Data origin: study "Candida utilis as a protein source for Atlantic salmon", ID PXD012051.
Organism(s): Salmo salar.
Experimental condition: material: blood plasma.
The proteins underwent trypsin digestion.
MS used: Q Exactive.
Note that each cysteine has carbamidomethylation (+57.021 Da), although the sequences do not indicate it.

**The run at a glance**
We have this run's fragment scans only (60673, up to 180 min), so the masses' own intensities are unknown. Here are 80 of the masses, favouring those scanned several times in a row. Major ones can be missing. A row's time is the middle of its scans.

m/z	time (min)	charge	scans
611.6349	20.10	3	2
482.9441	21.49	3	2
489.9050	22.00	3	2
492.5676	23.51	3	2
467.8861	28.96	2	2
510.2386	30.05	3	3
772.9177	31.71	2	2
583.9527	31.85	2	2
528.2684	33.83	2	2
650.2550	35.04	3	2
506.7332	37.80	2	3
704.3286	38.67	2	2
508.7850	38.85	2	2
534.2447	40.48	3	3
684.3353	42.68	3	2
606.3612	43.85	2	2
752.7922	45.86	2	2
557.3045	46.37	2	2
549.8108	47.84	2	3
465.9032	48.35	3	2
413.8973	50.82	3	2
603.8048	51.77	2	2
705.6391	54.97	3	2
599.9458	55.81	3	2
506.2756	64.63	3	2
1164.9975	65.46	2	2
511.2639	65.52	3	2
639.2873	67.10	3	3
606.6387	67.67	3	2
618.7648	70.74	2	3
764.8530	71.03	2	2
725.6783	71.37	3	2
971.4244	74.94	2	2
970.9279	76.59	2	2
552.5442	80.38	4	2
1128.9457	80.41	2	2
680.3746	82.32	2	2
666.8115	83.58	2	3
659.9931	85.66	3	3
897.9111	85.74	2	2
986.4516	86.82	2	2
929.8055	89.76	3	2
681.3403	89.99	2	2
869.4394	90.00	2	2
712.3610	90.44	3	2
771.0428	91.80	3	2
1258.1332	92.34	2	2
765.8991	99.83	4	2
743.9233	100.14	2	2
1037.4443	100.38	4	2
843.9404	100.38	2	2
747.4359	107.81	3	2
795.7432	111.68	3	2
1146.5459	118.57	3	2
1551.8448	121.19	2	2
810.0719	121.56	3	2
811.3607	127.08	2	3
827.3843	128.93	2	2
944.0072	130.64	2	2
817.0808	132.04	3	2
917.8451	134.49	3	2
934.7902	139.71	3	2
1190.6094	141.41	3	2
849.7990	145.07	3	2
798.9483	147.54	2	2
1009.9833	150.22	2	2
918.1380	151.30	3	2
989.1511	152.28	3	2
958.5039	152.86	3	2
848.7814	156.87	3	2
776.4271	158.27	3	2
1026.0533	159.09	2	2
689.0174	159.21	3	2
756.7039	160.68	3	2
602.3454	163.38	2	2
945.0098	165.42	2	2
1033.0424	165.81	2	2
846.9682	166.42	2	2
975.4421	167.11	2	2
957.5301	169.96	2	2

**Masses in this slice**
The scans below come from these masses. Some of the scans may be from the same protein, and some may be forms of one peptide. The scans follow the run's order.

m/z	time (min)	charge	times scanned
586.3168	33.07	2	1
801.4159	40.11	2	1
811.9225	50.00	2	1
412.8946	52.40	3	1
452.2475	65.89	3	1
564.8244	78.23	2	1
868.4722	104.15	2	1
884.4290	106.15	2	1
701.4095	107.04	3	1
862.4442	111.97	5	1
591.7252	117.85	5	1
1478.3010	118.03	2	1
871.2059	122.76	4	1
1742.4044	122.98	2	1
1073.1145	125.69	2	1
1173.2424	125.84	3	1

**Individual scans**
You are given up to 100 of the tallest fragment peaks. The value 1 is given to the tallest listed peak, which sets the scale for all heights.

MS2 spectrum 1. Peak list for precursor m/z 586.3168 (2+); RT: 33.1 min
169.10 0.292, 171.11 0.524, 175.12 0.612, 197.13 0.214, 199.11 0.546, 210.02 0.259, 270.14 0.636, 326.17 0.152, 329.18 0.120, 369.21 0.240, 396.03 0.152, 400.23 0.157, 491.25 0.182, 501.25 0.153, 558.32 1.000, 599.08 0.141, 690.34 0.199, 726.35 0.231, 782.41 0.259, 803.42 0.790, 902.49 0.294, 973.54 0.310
Leading candidate: TPAVIQAGSEAK
Estimated probability: 90%
From: Alpha-2-macroglobulin (LOC106580921, A0A1S3NRT6)
Peak annotations:
* 491.25 = y_5
* 690.34 = y_7
* 803.42 = y_8
* 902.49 = y_9
* 973.54 = y_10
* 199.11 = b_2
* 270.14 = b_3
* 369.21 = b_4
* 329.18 = y_3-H2O
* 171.11 = a_2
* 169.10 = PA internal

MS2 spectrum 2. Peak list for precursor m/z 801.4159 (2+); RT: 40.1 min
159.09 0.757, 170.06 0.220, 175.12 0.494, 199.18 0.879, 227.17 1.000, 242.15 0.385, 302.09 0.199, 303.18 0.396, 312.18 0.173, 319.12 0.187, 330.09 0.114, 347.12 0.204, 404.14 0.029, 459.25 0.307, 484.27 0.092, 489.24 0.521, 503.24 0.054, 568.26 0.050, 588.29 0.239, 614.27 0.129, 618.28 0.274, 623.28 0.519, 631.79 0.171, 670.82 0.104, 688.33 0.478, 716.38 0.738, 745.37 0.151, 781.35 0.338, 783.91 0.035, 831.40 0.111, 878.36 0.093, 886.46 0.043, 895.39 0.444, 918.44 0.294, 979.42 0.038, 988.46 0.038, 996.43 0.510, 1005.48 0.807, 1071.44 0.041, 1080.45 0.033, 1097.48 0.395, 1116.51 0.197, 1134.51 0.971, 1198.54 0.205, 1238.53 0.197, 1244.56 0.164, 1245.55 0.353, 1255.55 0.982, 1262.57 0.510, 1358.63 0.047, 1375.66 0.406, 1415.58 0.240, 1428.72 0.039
Leading candidate: ILLQESSDKEFHR
Estimated probability: 99%
From: Alpha-2-macroglobulin (LOC106580921, A0A1S3NRT6)
Peak annotations:
* 175.12 = y_1
* 312.18 = y_2
* 459.25 = y_3
* 588.29 = y_4
* 716.38 = y_5
* 831.40 = y_6
* 918.44 = y_7
* 1005.48 = y_8
* 503.24 = y_8^2
* 1134.51 = y_9
* 1262.57 = y_10
* 631.79 = y_10^2
* 1375.66 = y_11
* 688.33 = y_11^2
* 227.17 = b_2
* 886.46 = b_8
* 988.46 = y_8-NH3
* 1116.51 = y_9-H2O
* 1244.56 = y_10-H2O
* 1245.55 = y_10-NH3
* 623.28 = y_10-NH3^2
* 1358.63 = y_11-NH3
* 199.18 = a_2
* 242.15 = LQ internal
* 484.27 = LLQE internal
Likely co-fragmented peptide: WCGTTTNYEGEQR/2 at m/z 801.33, with y_2 303.18, b_2 347.12, b_3 404.14, y_4 489.24, y_5 618.28, y_6 781.35, y_7 895.39, y_8 996.43, y_9 1097.48, y_10 1198.54, y_11 1255.55, y_12 1415.58

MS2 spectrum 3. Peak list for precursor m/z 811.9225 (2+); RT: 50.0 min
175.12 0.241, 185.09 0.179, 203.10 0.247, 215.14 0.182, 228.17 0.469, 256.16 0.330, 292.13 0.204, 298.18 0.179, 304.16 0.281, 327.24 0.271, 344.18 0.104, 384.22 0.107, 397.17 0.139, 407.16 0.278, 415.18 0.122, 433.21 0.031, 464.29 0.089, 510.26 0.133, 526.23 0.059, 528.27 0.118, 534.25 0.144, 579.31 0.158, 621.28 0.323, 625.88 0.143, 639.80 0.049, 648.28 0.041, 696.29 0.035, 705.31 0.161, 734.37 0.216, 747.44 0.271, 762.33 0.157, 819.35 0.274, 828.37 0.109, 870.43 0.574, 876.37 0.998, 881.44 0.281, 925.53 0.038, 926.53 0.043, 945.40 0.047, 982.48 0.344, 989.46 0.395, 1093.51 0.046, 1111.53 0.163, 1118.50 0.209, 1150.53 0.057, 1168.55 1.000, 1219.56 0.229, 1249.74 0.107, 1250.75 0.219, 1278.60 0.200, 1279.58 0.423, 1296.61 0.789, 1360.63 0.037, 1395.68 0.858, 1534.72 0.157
Leading candidate: VKVQGETFLSTEER
Estimated probability: 99%
From: Alpha-2-macroglobulin (LOC106580921, A0A1S3NRT6)
Peak annotations:
* 175.12 = y_1
* 304.16 = y_2
* 534.25 = y_4
* 621.28 = y_5
* 734.37 = y_6
* 881.44 = y_7
* 982.48 = y_8
* 1111.53 = y_9
* 1168.55 = y_10
* 1296.61 = y_11
* 1395.68 = y_12
* 228.17 = b_2
* 327.24 = b_3
* 1150.53 = y_10-H2O
* 1278.60 = y_11-H2O
* 1279.58 = y_11-NH3
* 639.80 = y_11-H2O^2

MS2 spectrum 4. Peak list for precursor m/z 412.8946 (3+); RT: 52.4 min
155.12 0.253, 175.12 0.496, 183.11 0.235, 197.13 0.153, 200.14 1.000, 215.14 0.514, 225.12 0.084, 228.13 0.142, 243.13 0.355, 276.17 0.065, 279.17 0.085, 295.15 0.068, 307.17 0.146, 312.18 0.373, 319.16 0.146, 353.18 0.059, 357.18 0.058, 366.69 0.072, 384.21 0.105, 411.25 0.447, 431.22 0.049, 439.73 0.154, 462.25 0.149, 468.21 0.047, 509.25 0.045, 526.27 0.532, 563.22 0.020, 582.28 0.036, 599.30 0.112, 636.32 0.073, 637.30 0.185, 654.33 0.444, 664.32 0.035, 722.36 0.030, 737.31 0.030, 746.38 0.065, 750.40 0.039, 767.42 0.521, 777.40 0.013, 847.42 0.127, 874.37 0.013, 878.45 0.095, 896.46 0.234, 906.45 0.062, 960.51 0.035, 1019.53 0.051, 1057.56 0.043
Leading candidate: NIIELQDVHR
Estimated probability: 99%
From: Alpha-2-macroglobulin (LOC106580921, A0A1S3NRT6)
Peak annotations:
* 175.12 = y_1
* 312.18 = y_2
* 411.25 = y_3
* 526.27 = y_4
* 654.33 = y_5
* 767.42 = y_6
* 384.21 = y_6^2
* 896.46 = y_7
* 228.13 = b_2
* 295.15 = y_2-NH3
* 509.25 = y_4-NH3
* 636.32 = y_5-H2O
* 637.30 = y_5-NH3
* 319.16 = y_5-NH3^2
* 750.40 = y_6-NH3
* 878.45 = y_7-H2O
* 439.73 = y_7-H2O^2
* 200.14 = a_2
* 215.14 = IE-CO internal
* 225.12 = IE-H2O internal
* 243.13 = IE internal
* 357.18 = LQD internal

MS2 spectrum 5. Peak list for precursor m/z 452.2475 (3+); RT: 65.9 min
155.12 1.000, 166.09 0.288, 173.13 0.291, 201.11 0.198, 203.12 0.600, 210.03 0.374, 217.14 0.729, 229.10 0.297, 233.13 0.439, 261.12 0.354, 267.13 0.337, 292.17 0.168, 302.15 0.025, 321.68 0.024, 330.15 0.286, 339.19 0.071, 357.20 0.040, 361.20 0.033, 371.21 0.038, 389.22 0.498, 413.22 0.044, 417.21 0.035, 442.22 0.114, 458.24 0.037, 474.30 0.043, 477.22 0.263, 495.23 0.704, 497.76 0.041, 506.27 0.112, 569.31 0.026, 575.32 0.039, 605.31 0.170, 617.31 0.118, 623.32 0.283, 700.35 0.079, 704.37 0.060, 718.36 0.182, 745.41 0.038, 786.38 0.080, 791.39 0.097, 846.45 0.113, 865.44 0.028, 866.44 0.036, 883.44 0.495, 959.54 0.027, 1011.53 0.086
Leading candidate: VMIKPYKPMTF
Estimated probability: 99%
From: Alpha-2-macroglobulin (LOC106580921, A0A1S3NRT6)
Peak annotations:
* 166.09 = y_1
* 267.13 = y_2
* 495.23 = y_4
* 623.32 = y_5
* 786.38 = y_6
* 883.44 = y_7
* 442.22 = y_7^2
* 1011.53 = y_8
* 506.27 = y_8^2
* 477.22 = y_4-H2O
* 605.31 = y_5-H2O
* 497.76 = y_8-NH3^2
* 203.12 = a_2
* 330.15 = PMT internal
* 357.20 = KPM internal
* 389.22 = KPY internal
* 458.24 = KPMT internal
* 617.31 = PYKPM internal
* 718.36 = PYKPMT internal

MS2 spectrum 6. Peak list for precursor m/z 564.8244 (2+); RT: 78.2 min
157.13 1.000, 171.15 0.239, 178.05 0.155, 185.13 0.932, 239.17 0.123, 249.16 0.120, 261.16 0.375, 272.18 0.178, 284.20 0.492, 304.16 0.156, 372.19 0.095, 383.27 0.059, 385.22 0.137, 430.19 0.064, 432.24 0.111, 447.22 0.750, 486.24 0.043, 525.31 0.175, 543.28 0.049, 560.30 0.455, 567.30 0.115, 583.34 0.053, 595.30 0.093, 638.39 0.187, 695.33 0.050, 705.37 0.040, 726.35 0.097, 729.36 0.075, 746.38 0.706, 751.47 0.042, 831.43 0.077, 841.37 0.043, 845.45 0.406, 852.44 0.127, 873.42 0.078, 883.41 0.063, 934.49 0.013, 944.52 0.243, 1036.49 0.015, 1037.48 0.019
Leading candidate: AIVVWIGENK
Estimated probability: 99%
From: Alpha-2-macroglobulin (LOC106580921, A0A1S3NRT6)
Peak annotations:
* 261.16 = y_2
* 447.22 = y_4
* 560.30 = y_5
* 746.38 = y_6
* 845.45 = y_7
* 944.52 = y_8
* 185.13 = b_2
* 284.20 = b_3
* 383.27 = b_4
* 372.19 = y_3-H2O
* 430.19 = y_4-NH3
* 543.28 = y_5-NH3
* 729.36 = y_6-NH3
* 157.13 = a_2
* 385.22 = VVW internal
* 486.24 = WIGE internal

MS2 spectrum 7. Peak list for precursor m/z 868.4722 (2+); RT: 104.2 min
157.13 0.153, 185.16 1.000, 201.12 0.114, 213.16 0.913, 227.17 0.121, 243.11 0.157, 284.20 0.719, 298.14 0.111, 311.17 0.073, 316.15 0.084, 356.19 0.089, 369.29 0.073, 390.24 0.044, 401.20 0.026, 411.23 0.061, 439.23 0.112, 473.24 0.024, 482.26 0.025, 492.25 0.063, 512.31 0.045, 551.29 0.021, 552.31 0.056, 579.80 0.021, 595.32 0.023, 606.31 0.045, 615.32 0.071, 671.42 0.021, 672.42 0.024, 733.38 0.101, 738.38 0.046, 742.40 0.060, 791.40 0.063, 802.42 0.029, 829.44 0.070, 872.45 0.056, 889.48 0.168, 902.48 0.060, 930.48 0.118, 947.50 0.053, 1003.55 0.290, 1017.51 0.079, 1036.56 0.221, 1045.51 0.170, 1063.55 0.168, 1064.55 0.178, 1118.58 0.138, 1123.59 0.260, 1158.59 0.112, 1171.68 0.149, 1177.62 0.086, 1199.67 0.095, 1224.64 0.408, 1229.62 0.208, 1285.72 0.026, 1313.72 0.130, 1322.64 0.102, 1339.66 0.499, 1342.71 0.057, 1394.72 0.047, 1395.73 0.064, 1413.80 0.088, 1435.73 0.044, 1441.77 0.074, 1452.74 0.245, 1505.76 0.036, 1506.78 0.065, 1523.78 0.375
Leading candidate: VIALDTSFRPVNQLY
Estimated probability: 99%
From: Alpha-2-macroglobulin (LOC106580921, A0A1S3NRT6)
Peak annotations:
* 733.38 = y_6
* 889.48 = y_7
* 1036.56 = y_8
* 1123.59 = y_9
* 1224.64 = y_10
* 1339.66 = y_11
* 1452.74 = y_12
* 1523.78 = y_13
* 213.16 = b_2
* 284.20 = b_3
* 512.31 = b_5
* 1003.55 = b_9
* 1199.67 = b_11
* 1313.72 = b_12
* 1441.77 = b_13
* 1322.64 = y_11-NH3
* 1435.73 = y_12-NH3
* 1505.76 = y_13-H2O
* 185.16 = a_2
* 1171.68 = a_11
* 1285.72 = a_12
* 243.11 = NQ internal
* 311.17 = PVN internal
* 356.19 = NQL internal
* 401.20 = ALDT internal
* 439.23 = PVNQ internal
* 492.25 = TSFR internal
* 552.31 = PVNQL internal

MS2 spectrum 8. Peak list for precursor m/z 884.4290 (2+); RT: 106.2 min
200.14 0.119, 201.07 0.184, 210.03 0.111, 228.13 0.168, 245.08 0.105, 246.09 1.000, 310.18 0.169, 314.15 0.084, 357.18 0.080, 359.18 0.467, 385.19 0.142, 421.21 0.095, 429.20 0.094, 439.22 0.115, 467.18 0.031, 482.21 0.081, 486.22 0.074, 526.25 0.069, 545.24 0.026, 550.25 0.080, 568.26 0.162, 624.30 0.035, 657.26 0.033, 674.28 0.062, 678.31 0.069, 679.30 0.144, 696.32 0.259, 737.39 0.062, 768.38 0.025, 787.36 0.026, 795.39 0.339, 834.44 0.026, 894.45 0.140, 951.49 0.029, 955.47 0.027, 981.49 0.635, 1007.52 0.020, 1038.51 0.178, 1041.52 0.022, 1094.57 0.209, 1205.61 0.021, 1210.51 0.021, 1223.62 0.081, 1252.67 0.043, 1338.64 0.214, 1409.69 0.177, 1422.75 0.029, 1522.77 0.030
Leading candidate: MNLADEISVVQEEYK
Estimated probability: 99%
From: Alpha-2-macroglobulin (LOC106580921, A0A1S3NRT6)
Peak annotations:
* 310.18 = y_2
* 439.22 = y_3
* 568.26 = y_4
* 696.32 = y_5
* 795.39 = y_6
* 894.45 = y_7
* 981.49 = y_8
* 1094.57 = y_9
* 1223.62 = y_10
* 1338.64 = y_11
* 1409.69 = y_12
* 1522.77 = y_13
* 246.09 = b_2
* 359.18 = b_3
* 545.24 = b_5
* 674.28 = b_6
* 787.36 = b_7
* 421.21 = y_3-H2O
* 550.25 = y_4-H2O
* 678.31 = y_5-H2O
* 679.30 = y_5-NH3
* 1205.61 = y_10-H2O
* 657.26 = b_6-NH3
* 955.47 = b_9-H2O
* 200.14 = NL-CO internal
* 228.13 = NL internal
* 245.08 = DE internal
* 357.18 = VQE internal
* 429.20 = LADE internal
* 486.22 = VQEE internal

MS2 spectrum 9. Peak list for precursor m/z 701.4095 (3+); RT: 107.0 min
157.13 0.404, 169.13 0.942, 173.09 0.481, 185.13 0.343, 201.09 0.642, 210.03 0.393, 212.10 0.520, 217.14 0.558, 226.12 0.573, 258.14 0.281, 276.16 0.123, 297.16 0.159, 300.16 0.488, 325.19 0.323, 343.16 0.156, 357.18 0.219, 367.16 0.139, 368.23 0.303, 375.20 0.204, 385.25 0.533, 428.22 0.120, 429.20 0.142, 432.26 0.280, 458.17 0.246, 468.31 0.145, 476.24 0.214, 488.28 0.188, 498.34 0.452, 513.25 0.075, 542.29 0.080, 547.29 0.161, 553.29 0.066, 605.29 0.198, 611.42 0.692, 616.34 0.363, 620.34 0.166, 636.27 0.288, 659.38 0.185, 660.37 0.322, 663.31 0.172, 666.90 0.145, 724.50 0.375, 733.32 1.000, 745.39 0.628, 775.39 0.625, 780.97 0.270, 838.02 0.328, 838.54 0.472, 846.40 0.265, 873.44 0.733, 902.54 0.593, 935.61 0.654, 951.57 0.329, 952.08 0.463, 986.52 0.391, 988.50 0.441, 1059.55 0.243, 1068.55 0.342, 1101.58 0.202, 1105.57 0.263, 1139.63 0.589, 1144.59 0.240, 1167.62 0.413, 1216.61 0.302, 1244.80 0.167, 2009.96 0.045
Leading candidate: AEVELCRPLVPNIIIPIR
Estimated probability: 99%
From: Alpha-2-macroglobulin (LOC106580921, A0A1S3NRT6)
Peak annotations:
* 385.25 = y_3
* 498.34 = y_4
* 611.42 = y_5
* 724.50 = y_6
* 838.54 = y_7
* 935.61 = y_8
* 468.31 = y_8^2
* 1244.80 = y_11
* 780.97 = y_13^2
* 951.57 = y_16^2
* 201.09 = b_2
* 300.16 = b_3
* 429.20 = b_4
* 542.29 = b_5
* 1068.55 = b_9
* 1167.62 = b_10
* 368.23 = y_3-NH3
* 173.09 = a_2
* 1139.63 = a_10
* 325.19 = PNI internal
* 952.08 = y_16^2 M+1

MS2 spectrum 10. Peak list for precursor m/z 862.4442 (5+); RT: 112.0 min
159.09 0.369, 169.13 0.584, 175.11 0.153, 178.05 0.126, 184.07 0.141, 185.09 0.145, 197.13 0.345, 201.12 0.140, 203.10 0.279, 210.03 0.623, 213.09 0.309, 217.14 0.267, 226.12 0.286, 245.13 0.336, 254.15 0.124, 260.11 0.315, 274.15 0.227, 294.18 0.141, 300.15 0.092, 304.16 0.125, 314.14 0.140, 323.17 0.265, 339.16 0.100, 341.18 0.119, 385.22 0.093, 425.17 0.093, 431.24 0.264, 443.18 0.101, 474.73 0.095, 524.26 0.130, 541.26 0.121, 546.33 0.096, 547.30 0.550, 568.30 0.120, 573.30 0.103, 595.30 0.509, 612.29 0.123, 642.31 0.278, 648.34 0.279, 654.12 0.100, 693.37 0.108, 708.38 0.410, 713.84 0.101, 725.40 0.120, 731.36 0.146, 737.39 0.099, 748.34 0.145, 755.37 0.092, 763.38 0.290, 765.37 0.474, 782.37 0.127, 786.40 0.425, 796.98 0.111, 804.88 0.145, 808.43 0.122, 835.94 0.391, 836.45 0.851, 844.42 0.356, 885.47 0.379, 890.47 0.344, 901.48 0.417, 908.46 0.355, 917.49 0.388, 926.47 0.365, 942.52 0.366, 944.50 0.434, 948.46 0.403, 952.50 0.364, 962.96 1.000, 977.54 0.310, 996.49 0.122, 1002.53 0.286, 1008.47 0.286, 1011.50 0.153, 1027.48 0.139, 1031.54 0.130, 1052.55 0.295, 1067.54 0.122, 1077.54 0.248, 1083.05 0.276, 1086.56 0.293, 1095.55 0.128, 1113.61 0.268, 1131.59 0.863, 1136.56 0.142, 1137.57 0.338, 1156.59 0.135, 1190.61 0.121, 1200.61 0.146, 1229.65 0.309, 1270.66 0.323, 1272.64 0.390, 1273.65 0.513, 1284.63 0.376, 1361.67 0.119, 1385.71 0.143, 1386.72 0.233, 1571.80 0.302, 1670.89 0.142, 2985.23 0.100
Leading candidate: TTSSGNILQLSHPLN(deam)SEAPVGSYAIVVWIGENKIYHHFK
Estimated probability: 40%
Other candidates: TTSSGN(deam)ILQLSHPLNSEAPVGSYAIVVWIGENKIYHHFK, 35%; TTSSGNILQ(deam)LSHPLNSEAPVGSYAIVVWIGENKIYHHFK, 10%
From: Alpha-2-macroglobulin (LOC106580921, A0A1S3NRT6)
Peak annotations (best match):
* 294.18 = y_2
* 431.24 = y_3
* 568.30 = y_4
* 731.36 = y_5
* 1272.64 = y_10
* 1385.71 = y_11
* 693.37 = y_11^2
* 1571.80 = y_12
* 786.40 = y_12^2
* 1670.89 = y_13
* 835.94 = y_13^2
* 885.47 = y_14^2
* 977.54 = y_16^2
* 203.10 = b_2
* 725.40 = b_14^2
* 926.47 = b_18^2
* 185.09 = b_2-H2O
* 175.11 = a_2
* 159.09 = imm. W
* 1273.65 = y_10 M+1
* 1386.72 = y_11 M+1

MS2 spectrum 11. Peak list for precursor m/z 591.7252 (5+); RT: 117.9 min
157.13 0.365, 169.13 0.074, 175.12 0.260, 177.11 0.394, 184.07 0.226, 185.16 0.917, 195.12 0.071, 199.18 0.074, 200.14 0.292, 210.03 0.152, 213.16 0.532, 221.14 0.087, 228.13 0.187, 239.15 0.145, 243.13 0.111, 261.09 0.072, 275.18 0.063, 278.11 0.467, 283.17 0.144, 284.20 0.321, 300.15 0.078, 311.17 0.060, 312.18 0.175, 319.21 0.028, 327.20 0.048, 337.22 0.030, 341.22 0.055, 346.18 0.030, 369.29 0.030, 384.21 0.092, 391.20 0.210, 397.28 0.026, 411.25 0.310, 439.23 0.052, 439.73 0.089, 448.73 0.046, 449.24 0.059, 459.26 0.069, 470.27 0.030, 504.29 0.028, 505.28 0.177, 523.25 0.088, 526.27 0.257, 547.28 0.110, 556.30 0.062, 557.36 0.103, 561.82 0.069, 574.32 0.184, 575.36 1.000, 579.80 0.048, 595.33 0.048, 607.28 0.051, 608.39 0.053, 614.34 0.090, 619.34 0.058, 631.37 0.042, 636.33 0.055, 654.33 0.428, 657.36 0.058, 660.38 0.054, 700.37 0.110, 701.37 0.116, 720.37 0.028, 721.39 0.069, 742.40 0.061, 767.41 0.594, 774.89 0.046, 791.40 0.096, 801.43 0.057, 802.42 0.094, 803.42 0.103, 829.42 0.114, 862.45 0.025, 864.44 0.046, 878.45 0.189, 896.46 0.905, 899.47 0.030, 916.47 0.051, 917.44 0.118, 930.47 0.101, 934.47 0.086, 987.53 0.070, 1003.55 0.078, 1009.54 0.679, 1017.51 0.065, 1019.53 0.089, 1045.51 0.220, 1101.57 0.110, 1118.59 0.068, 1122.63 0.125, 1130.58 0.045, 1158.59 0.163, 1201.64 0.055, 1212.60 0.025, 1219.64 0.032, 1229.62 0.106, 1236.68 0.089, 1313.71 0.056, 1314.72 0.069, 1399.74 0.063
Leading candidate: VIALDTSFRPVNQLYNIIELQDVHR via the M+1 peak
Estimated probability: 99%
From: Alpha-2-macroglobulin (LOC106580921, A0A1S3NRT6)
Peak annotations:
* 175.12 = y_1
* 312.18 = y_2
* 411.25 = y_3
* 526.27 = y_4
* 654.33 = y_5
* 767.41 = y_6
* 384.21 = y_6^2
* 896.46 = y_7
* 448.73 = y_7^2
* 1009.54 = y_8
* 505.28 = y_8^2
* 1122.63 = y_9
* 561.82 = y_9^2
* 1236.68 = y_10
* 1399.74 = y_11
* 700.37 = y_11^2
* 213.16 = b_2
* 284.20 = b_3
* 397.28 = b_4
* 1003.55 = b_9
* 1313.71 = b_12
* 657.36 = b_12^2
* 721.39 = b_13^2
* 636.33 = y_5-H2O
* 878.45 = y_7-H2O
* 439.73 = y_7-H2O^2
* 1219.64 = y_10-NH3
* 1118.59 = y_18-H2O^2
* 185.16 = a_2
* 369.29 = a_4
* 200.14 = NI-CO internal
* 228.13 = NI internal
* 243.13 = IE internal
* 278.11 = YN internal
* 300.15 = ALD internal
* 311.17 = PVN internal
* 341.22 = NII internal
* 391.20 = LYN internal
* 439.23 = PVNQ internal
* 449.24 = y_7^2 M+1
* 1314.72 = b_12 M+1

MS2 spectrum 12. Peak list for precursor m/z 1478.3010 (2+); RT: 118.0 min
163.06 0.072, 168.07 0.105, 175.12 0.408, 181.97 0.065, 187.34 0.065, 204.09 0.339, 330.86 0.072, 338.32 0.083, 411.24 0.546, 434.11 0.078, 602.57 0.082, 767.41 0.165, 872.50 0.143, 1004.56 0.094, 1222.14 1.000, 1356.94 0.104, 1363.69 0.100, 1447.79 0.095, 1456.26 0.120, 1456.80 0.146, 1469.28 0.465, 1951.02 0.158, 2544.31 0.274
Leading candidate: VIALDTSFRPVNQLYNIIELQDVHR via the M+2 peak
Estimated probability: 45%
Other candidates: VIALDTSFRPVN(deam)QLYNIIELQDVHR via the M+1 peak, 5%
Deamidation and a 13C precursor both add about 1 Da.
From: Alpha-2-macroglobulin (LOC106580921, A0A1S3NRT6), if the peptide is right
Peak annotations (best match):
* 175.12 = y_1
* 411.24 = y_3
* 767.41 = y_6
* 1951.02 = y_16

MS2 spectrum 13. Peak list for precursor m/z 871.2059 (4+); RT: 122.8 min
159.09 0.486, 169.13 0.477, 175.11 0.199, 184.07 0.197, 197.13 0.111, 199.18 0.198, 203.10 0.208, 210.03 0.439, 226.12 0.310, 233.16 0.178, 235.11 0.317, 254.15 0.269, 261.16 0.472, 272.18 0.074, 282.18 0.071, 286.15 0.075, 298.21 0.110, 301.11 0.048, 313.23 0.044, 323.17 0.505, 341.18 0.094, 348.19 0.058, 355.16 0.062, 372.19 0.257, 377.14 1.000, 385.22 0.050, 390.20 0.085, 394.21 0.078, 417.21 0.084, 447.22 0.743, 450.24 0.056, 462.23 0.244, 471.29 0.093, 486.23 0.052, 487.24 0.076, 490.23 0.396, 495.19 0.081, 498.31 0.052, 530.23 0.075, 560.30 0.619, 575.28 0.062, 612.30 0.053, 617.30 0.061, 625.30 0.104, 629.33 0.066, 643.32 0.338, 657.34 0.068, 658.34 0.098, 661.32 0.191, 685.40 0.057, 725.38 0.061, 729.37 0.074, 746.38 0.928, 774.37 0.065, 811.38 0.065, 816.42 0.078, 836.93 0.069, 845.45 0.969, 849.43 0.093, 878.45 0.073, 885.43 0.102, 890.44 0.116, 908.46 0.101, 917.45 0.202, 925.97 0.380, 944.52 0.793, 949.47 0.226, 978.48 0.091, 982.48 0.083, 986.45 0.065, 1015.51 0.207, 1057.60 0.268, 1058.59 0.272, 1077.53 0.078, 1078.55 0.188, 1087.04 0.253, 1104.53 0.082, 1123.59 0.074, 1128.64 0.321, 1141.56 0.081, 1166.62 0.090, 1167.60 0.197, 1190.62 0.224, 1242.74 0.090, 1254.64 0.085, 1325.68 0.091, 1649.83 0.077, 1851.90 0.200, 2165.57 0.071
Against scan 6, the neutral mass is about 2353.16 Da heavier. The peaks in common include scan 6's y_2, y_4, y_5, y_6, y_7 and y_8.
Leading candidate: TTSSGNILQLSHPLNSEAPVGSYAIVVWIGENK
Estimated probability: 90%
From: Alpha-2-macroglobulin (LOC106580921, A0A1S3NRT6)
Peak annotations:
* 261.16 = y_2
* 390.20 = y_3
* 447.22 = y_4
* 560.30 = y_5
* 746.38 = y_6
* 845.45 = y_7
* 944.52 = y_8
* 1057.60 = y_9
* 1128.64 = y_10
* 1190.62 = y_22^2
* 203.10 = b_2
* 661.32 = b_7
* 725.38 = b_14^2
* 890.44 = b_17^2
* 925.97 = b_18^2
* 372.19 = y_3-H2O
* 530.23 = b_6-H2O
* 885.43 = b_9-NH3
* 917.45 = b_18-NH3^2
* 1015.51 = b_20-NH3^2
* 1087.04 = b_22-H2O^2
* 175.11 = a_2
* 169.13 = PV-CO internal
* 197.13 = PV internal
* 235.11 = YA internal
* 254.15 = PVG internal
* 286.15 = VW internal
* 301.11 = GEN internal
* 341.18 = PVGS internal
* 348.19 = YAI internal
* 385.22 = VVW internal
* 486.23 = WIGE internal
* 575.28 = PVGSYA internal
* 612.30 = PLNSEA internal
* 159.09 = imm. W

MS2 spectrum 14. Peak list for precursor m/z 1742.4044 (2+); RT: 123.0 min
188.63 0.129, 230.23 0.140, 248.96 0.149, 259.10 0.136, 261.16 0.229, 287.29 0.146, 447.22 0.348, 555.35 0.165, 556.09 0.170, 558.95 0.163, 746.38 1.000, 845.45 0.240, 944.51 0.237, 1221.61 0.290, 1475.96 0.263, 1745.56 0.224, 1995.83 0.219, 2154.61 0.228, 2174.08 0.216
Leading candidate: TTSSGNILQLSHPLNSEAPVGSYAIVVWIGENK via the M+2 peak
Estimated probability: 55%
From: Alpha-2-macroglobulin (LOC106580921, A0A1S3NRT6), if the peptide is right
Peak annotations:
* 261.16 = y_2
* 447.22 = y_4
* 746.38 = y_6
* 845.45 = y_7
* 944.51 = y_8
* 1221.61 = b_12-H2O
* 2174.08 = b_22-NH3
* 259.10 = SGN internal

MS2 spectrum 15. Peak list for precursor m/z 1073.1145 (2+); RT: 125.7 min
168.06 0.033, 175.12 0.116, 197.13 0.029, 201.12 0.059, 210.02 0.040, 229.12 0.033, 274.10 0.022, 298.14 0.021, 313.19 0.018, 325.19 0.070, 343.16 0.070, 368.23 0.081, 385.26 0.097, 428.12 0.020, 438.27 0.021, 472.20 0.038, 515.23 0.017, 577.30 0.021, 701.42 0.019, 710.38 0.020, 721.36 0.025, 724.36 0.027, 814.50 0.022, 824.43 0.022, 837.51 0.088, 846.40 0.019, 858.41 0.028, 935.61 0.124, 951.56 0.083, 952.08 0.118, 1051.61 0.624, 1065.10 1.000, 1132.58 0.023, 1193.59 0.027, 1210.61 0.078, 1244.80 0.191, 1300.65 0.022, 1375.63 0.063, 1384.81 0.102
Leading candidate: (carb)-AEVELCRPLVPNIIIPIR
Estimated probability: 35%
From: Alpha-2-macroglobulin (LOC106580921, A0A1S3NRT6), if the peptide is right
Peak annotations:
* 175.12 = y_1
* 385.26 = y_3
* 935.61 = y_8
* 1244.80 = y_11
* 837.51 = y_14^2
* 951.56 = y_16^2
* 343.16 = b_3
* 472.20 = b_4
* 1210.61 = b_10
* 824.43 = b_14^2
* 368.23 = y_3-NH3
* 1193.59 = b_10-NH3
* 325.19 = PNI internal
* 438.27 = PNII internal

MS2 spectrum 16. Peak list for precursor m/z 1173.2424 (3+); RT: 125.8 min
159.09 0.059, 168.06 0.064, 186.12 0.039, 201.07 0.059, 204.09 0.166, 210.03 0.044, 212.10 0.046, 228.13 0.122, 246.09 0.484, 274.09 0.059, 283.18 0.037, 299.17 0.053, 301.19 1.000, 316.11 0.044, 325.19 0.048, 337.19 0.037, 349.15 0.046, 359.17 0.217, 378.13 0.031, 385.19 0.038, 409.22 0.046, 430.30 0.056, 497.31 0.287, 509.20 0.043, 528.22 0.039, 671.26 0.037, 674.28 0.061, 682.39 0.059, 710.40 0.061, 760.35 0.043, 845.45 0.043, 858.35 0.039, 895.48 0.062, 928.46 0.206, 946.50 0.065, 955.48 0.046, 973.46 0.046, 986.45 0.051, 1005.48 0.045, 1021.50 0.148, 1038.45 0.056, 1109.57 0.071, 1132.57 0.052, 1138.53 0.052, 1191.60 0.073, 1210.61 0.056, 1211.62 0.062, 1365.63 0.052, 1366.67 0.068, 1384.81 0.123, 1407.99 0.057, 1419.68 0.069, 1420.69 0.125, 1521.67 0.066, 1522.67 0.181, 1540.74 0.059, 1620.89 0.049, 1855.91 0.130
Compared with scan 8, the neutral mass is about 1749.86 Da heavier. Recurring here: scan 8's b_2, b_3 and b_6.
Leading candidate: MNLADEISVVQEEYKVEVCATYTYGQPVPGK
Estimated probability: 90%
From: Alpha-2-macroglobulin (LOC106580921, A0A1S3NRT6)
Peak annotations:
* 301.19 = y_3
* 497.31 = y_5
* 682.39 = y_7
* 845.45 = y_8
* 946.50 = y_9
* 1109.57 = y_10
* 1210.61 = y_11
* 1540.74 = y_14
* 246.09 = b_2
* 359.17 = b_3
* 674.28 = b_6
* 973.46 = b_9
* 186.12 = y_2-H2O
* 283.18 = y_3-H2O
* 1021.50 = y_18-H2O^2
* 528.22 = b_5-NH3
* 228.13 = NL internal
* 299.17 = NLA internal
* 325.19 = QPV internal
* 1211.62 = y_11 M+1

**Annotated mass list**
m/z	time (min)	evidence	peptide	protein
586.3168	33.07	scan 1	TPAVIQAGSEAK	Alpha-2-macroglobulin (A0A1S3NRT6)
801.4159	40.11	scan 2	ILLQESSDKEFHR	Alpha-2-macroglobulin (A0A1S3NRT6)
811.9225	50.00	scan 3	VKVQGETFLSTEER	Alpha-2-macroglobulin (A0A1S3NRT6)
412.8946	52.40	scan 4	NIIELQDVHR	Alpha-2-macroglobulin (A0A1S3NRT6)
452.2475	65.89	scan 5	VMIKPYKPMTF	Alpha-2-macroglobulin (A0A1S3NRT6)
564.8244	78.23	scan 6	AIVVWIGENK	Alpha-2-macroglobulin (A0A1S3NRT6)
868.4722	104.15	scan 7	VIALDTSFRPVNQLY	Alpha-2-macroglobulin (A0A1S3NRT6)
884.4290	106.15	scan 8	MNLADEISVVQEEYK	Alpha-2-macroglobulin (A0A1S3NRT6)
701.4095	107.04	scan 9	AEVELCRPLVPNIIIPIR	Alpha-2-macroglobulin (A0A1S3NRT6)
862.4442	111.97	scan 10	TTSSGNILQLSHPLN(deam)SEAPVGSYAIVVWIGENKIYHHFK (uncertain)	Alpha-2-macroglobulin (A0A1S3NRT6)
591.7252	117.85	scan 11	VIALDTSFRPVNQLYNIIELQDVHR via the M+1 peak	Alpha-2-macroglobulin (A0A1S3NRT6)
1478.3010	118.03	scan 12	VIALDTSFRPVNQLYNIIELQDVHR via the M+2 peak (only a guess)	Alpha-2-macroglobulin (A0A1S3NRT6), if the peptide is right
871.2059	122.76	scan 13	TTSSGNILQLSHPLNSEAPVGSYAIVVWIGENK	Alpha-2-macroglobulin (A0A1S3NRT6)
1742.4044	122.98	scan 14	TTSSGNILQLSHPLNSEAPVGSYAIVVWIGENK via the M+2 peak (uncertain)	Alpha-2-macroglobulin (A0A1S3NRT6), if the peptide is right
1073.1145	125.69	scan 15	(carb)-AEVELCRPLVPNIIIPIR (only a guess)	Alpha-2-macroglobulin (A0A1S3NRT6), if the peptide is right
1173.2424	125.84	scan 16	MNLADEISVVQEEYKVEVCATYTYGQPVPGK	Alpha-2-macroglobulin (A0A1S3NRT6)

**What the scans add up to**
- Scans 1, 2, 3, 4, 5, 6, 7, 8, 9, 10, 11, 13 and 16: 13 peptides of Alpha-2-macroglobulin (LOC106580921, A0A1S3NRT6). These scans cover residues 35-46, 72-84, 103-116, 118-128, 146-170, 179-217 and 230-278 of its 1461 residues. Scans 12, 14 and 15 may belong here too.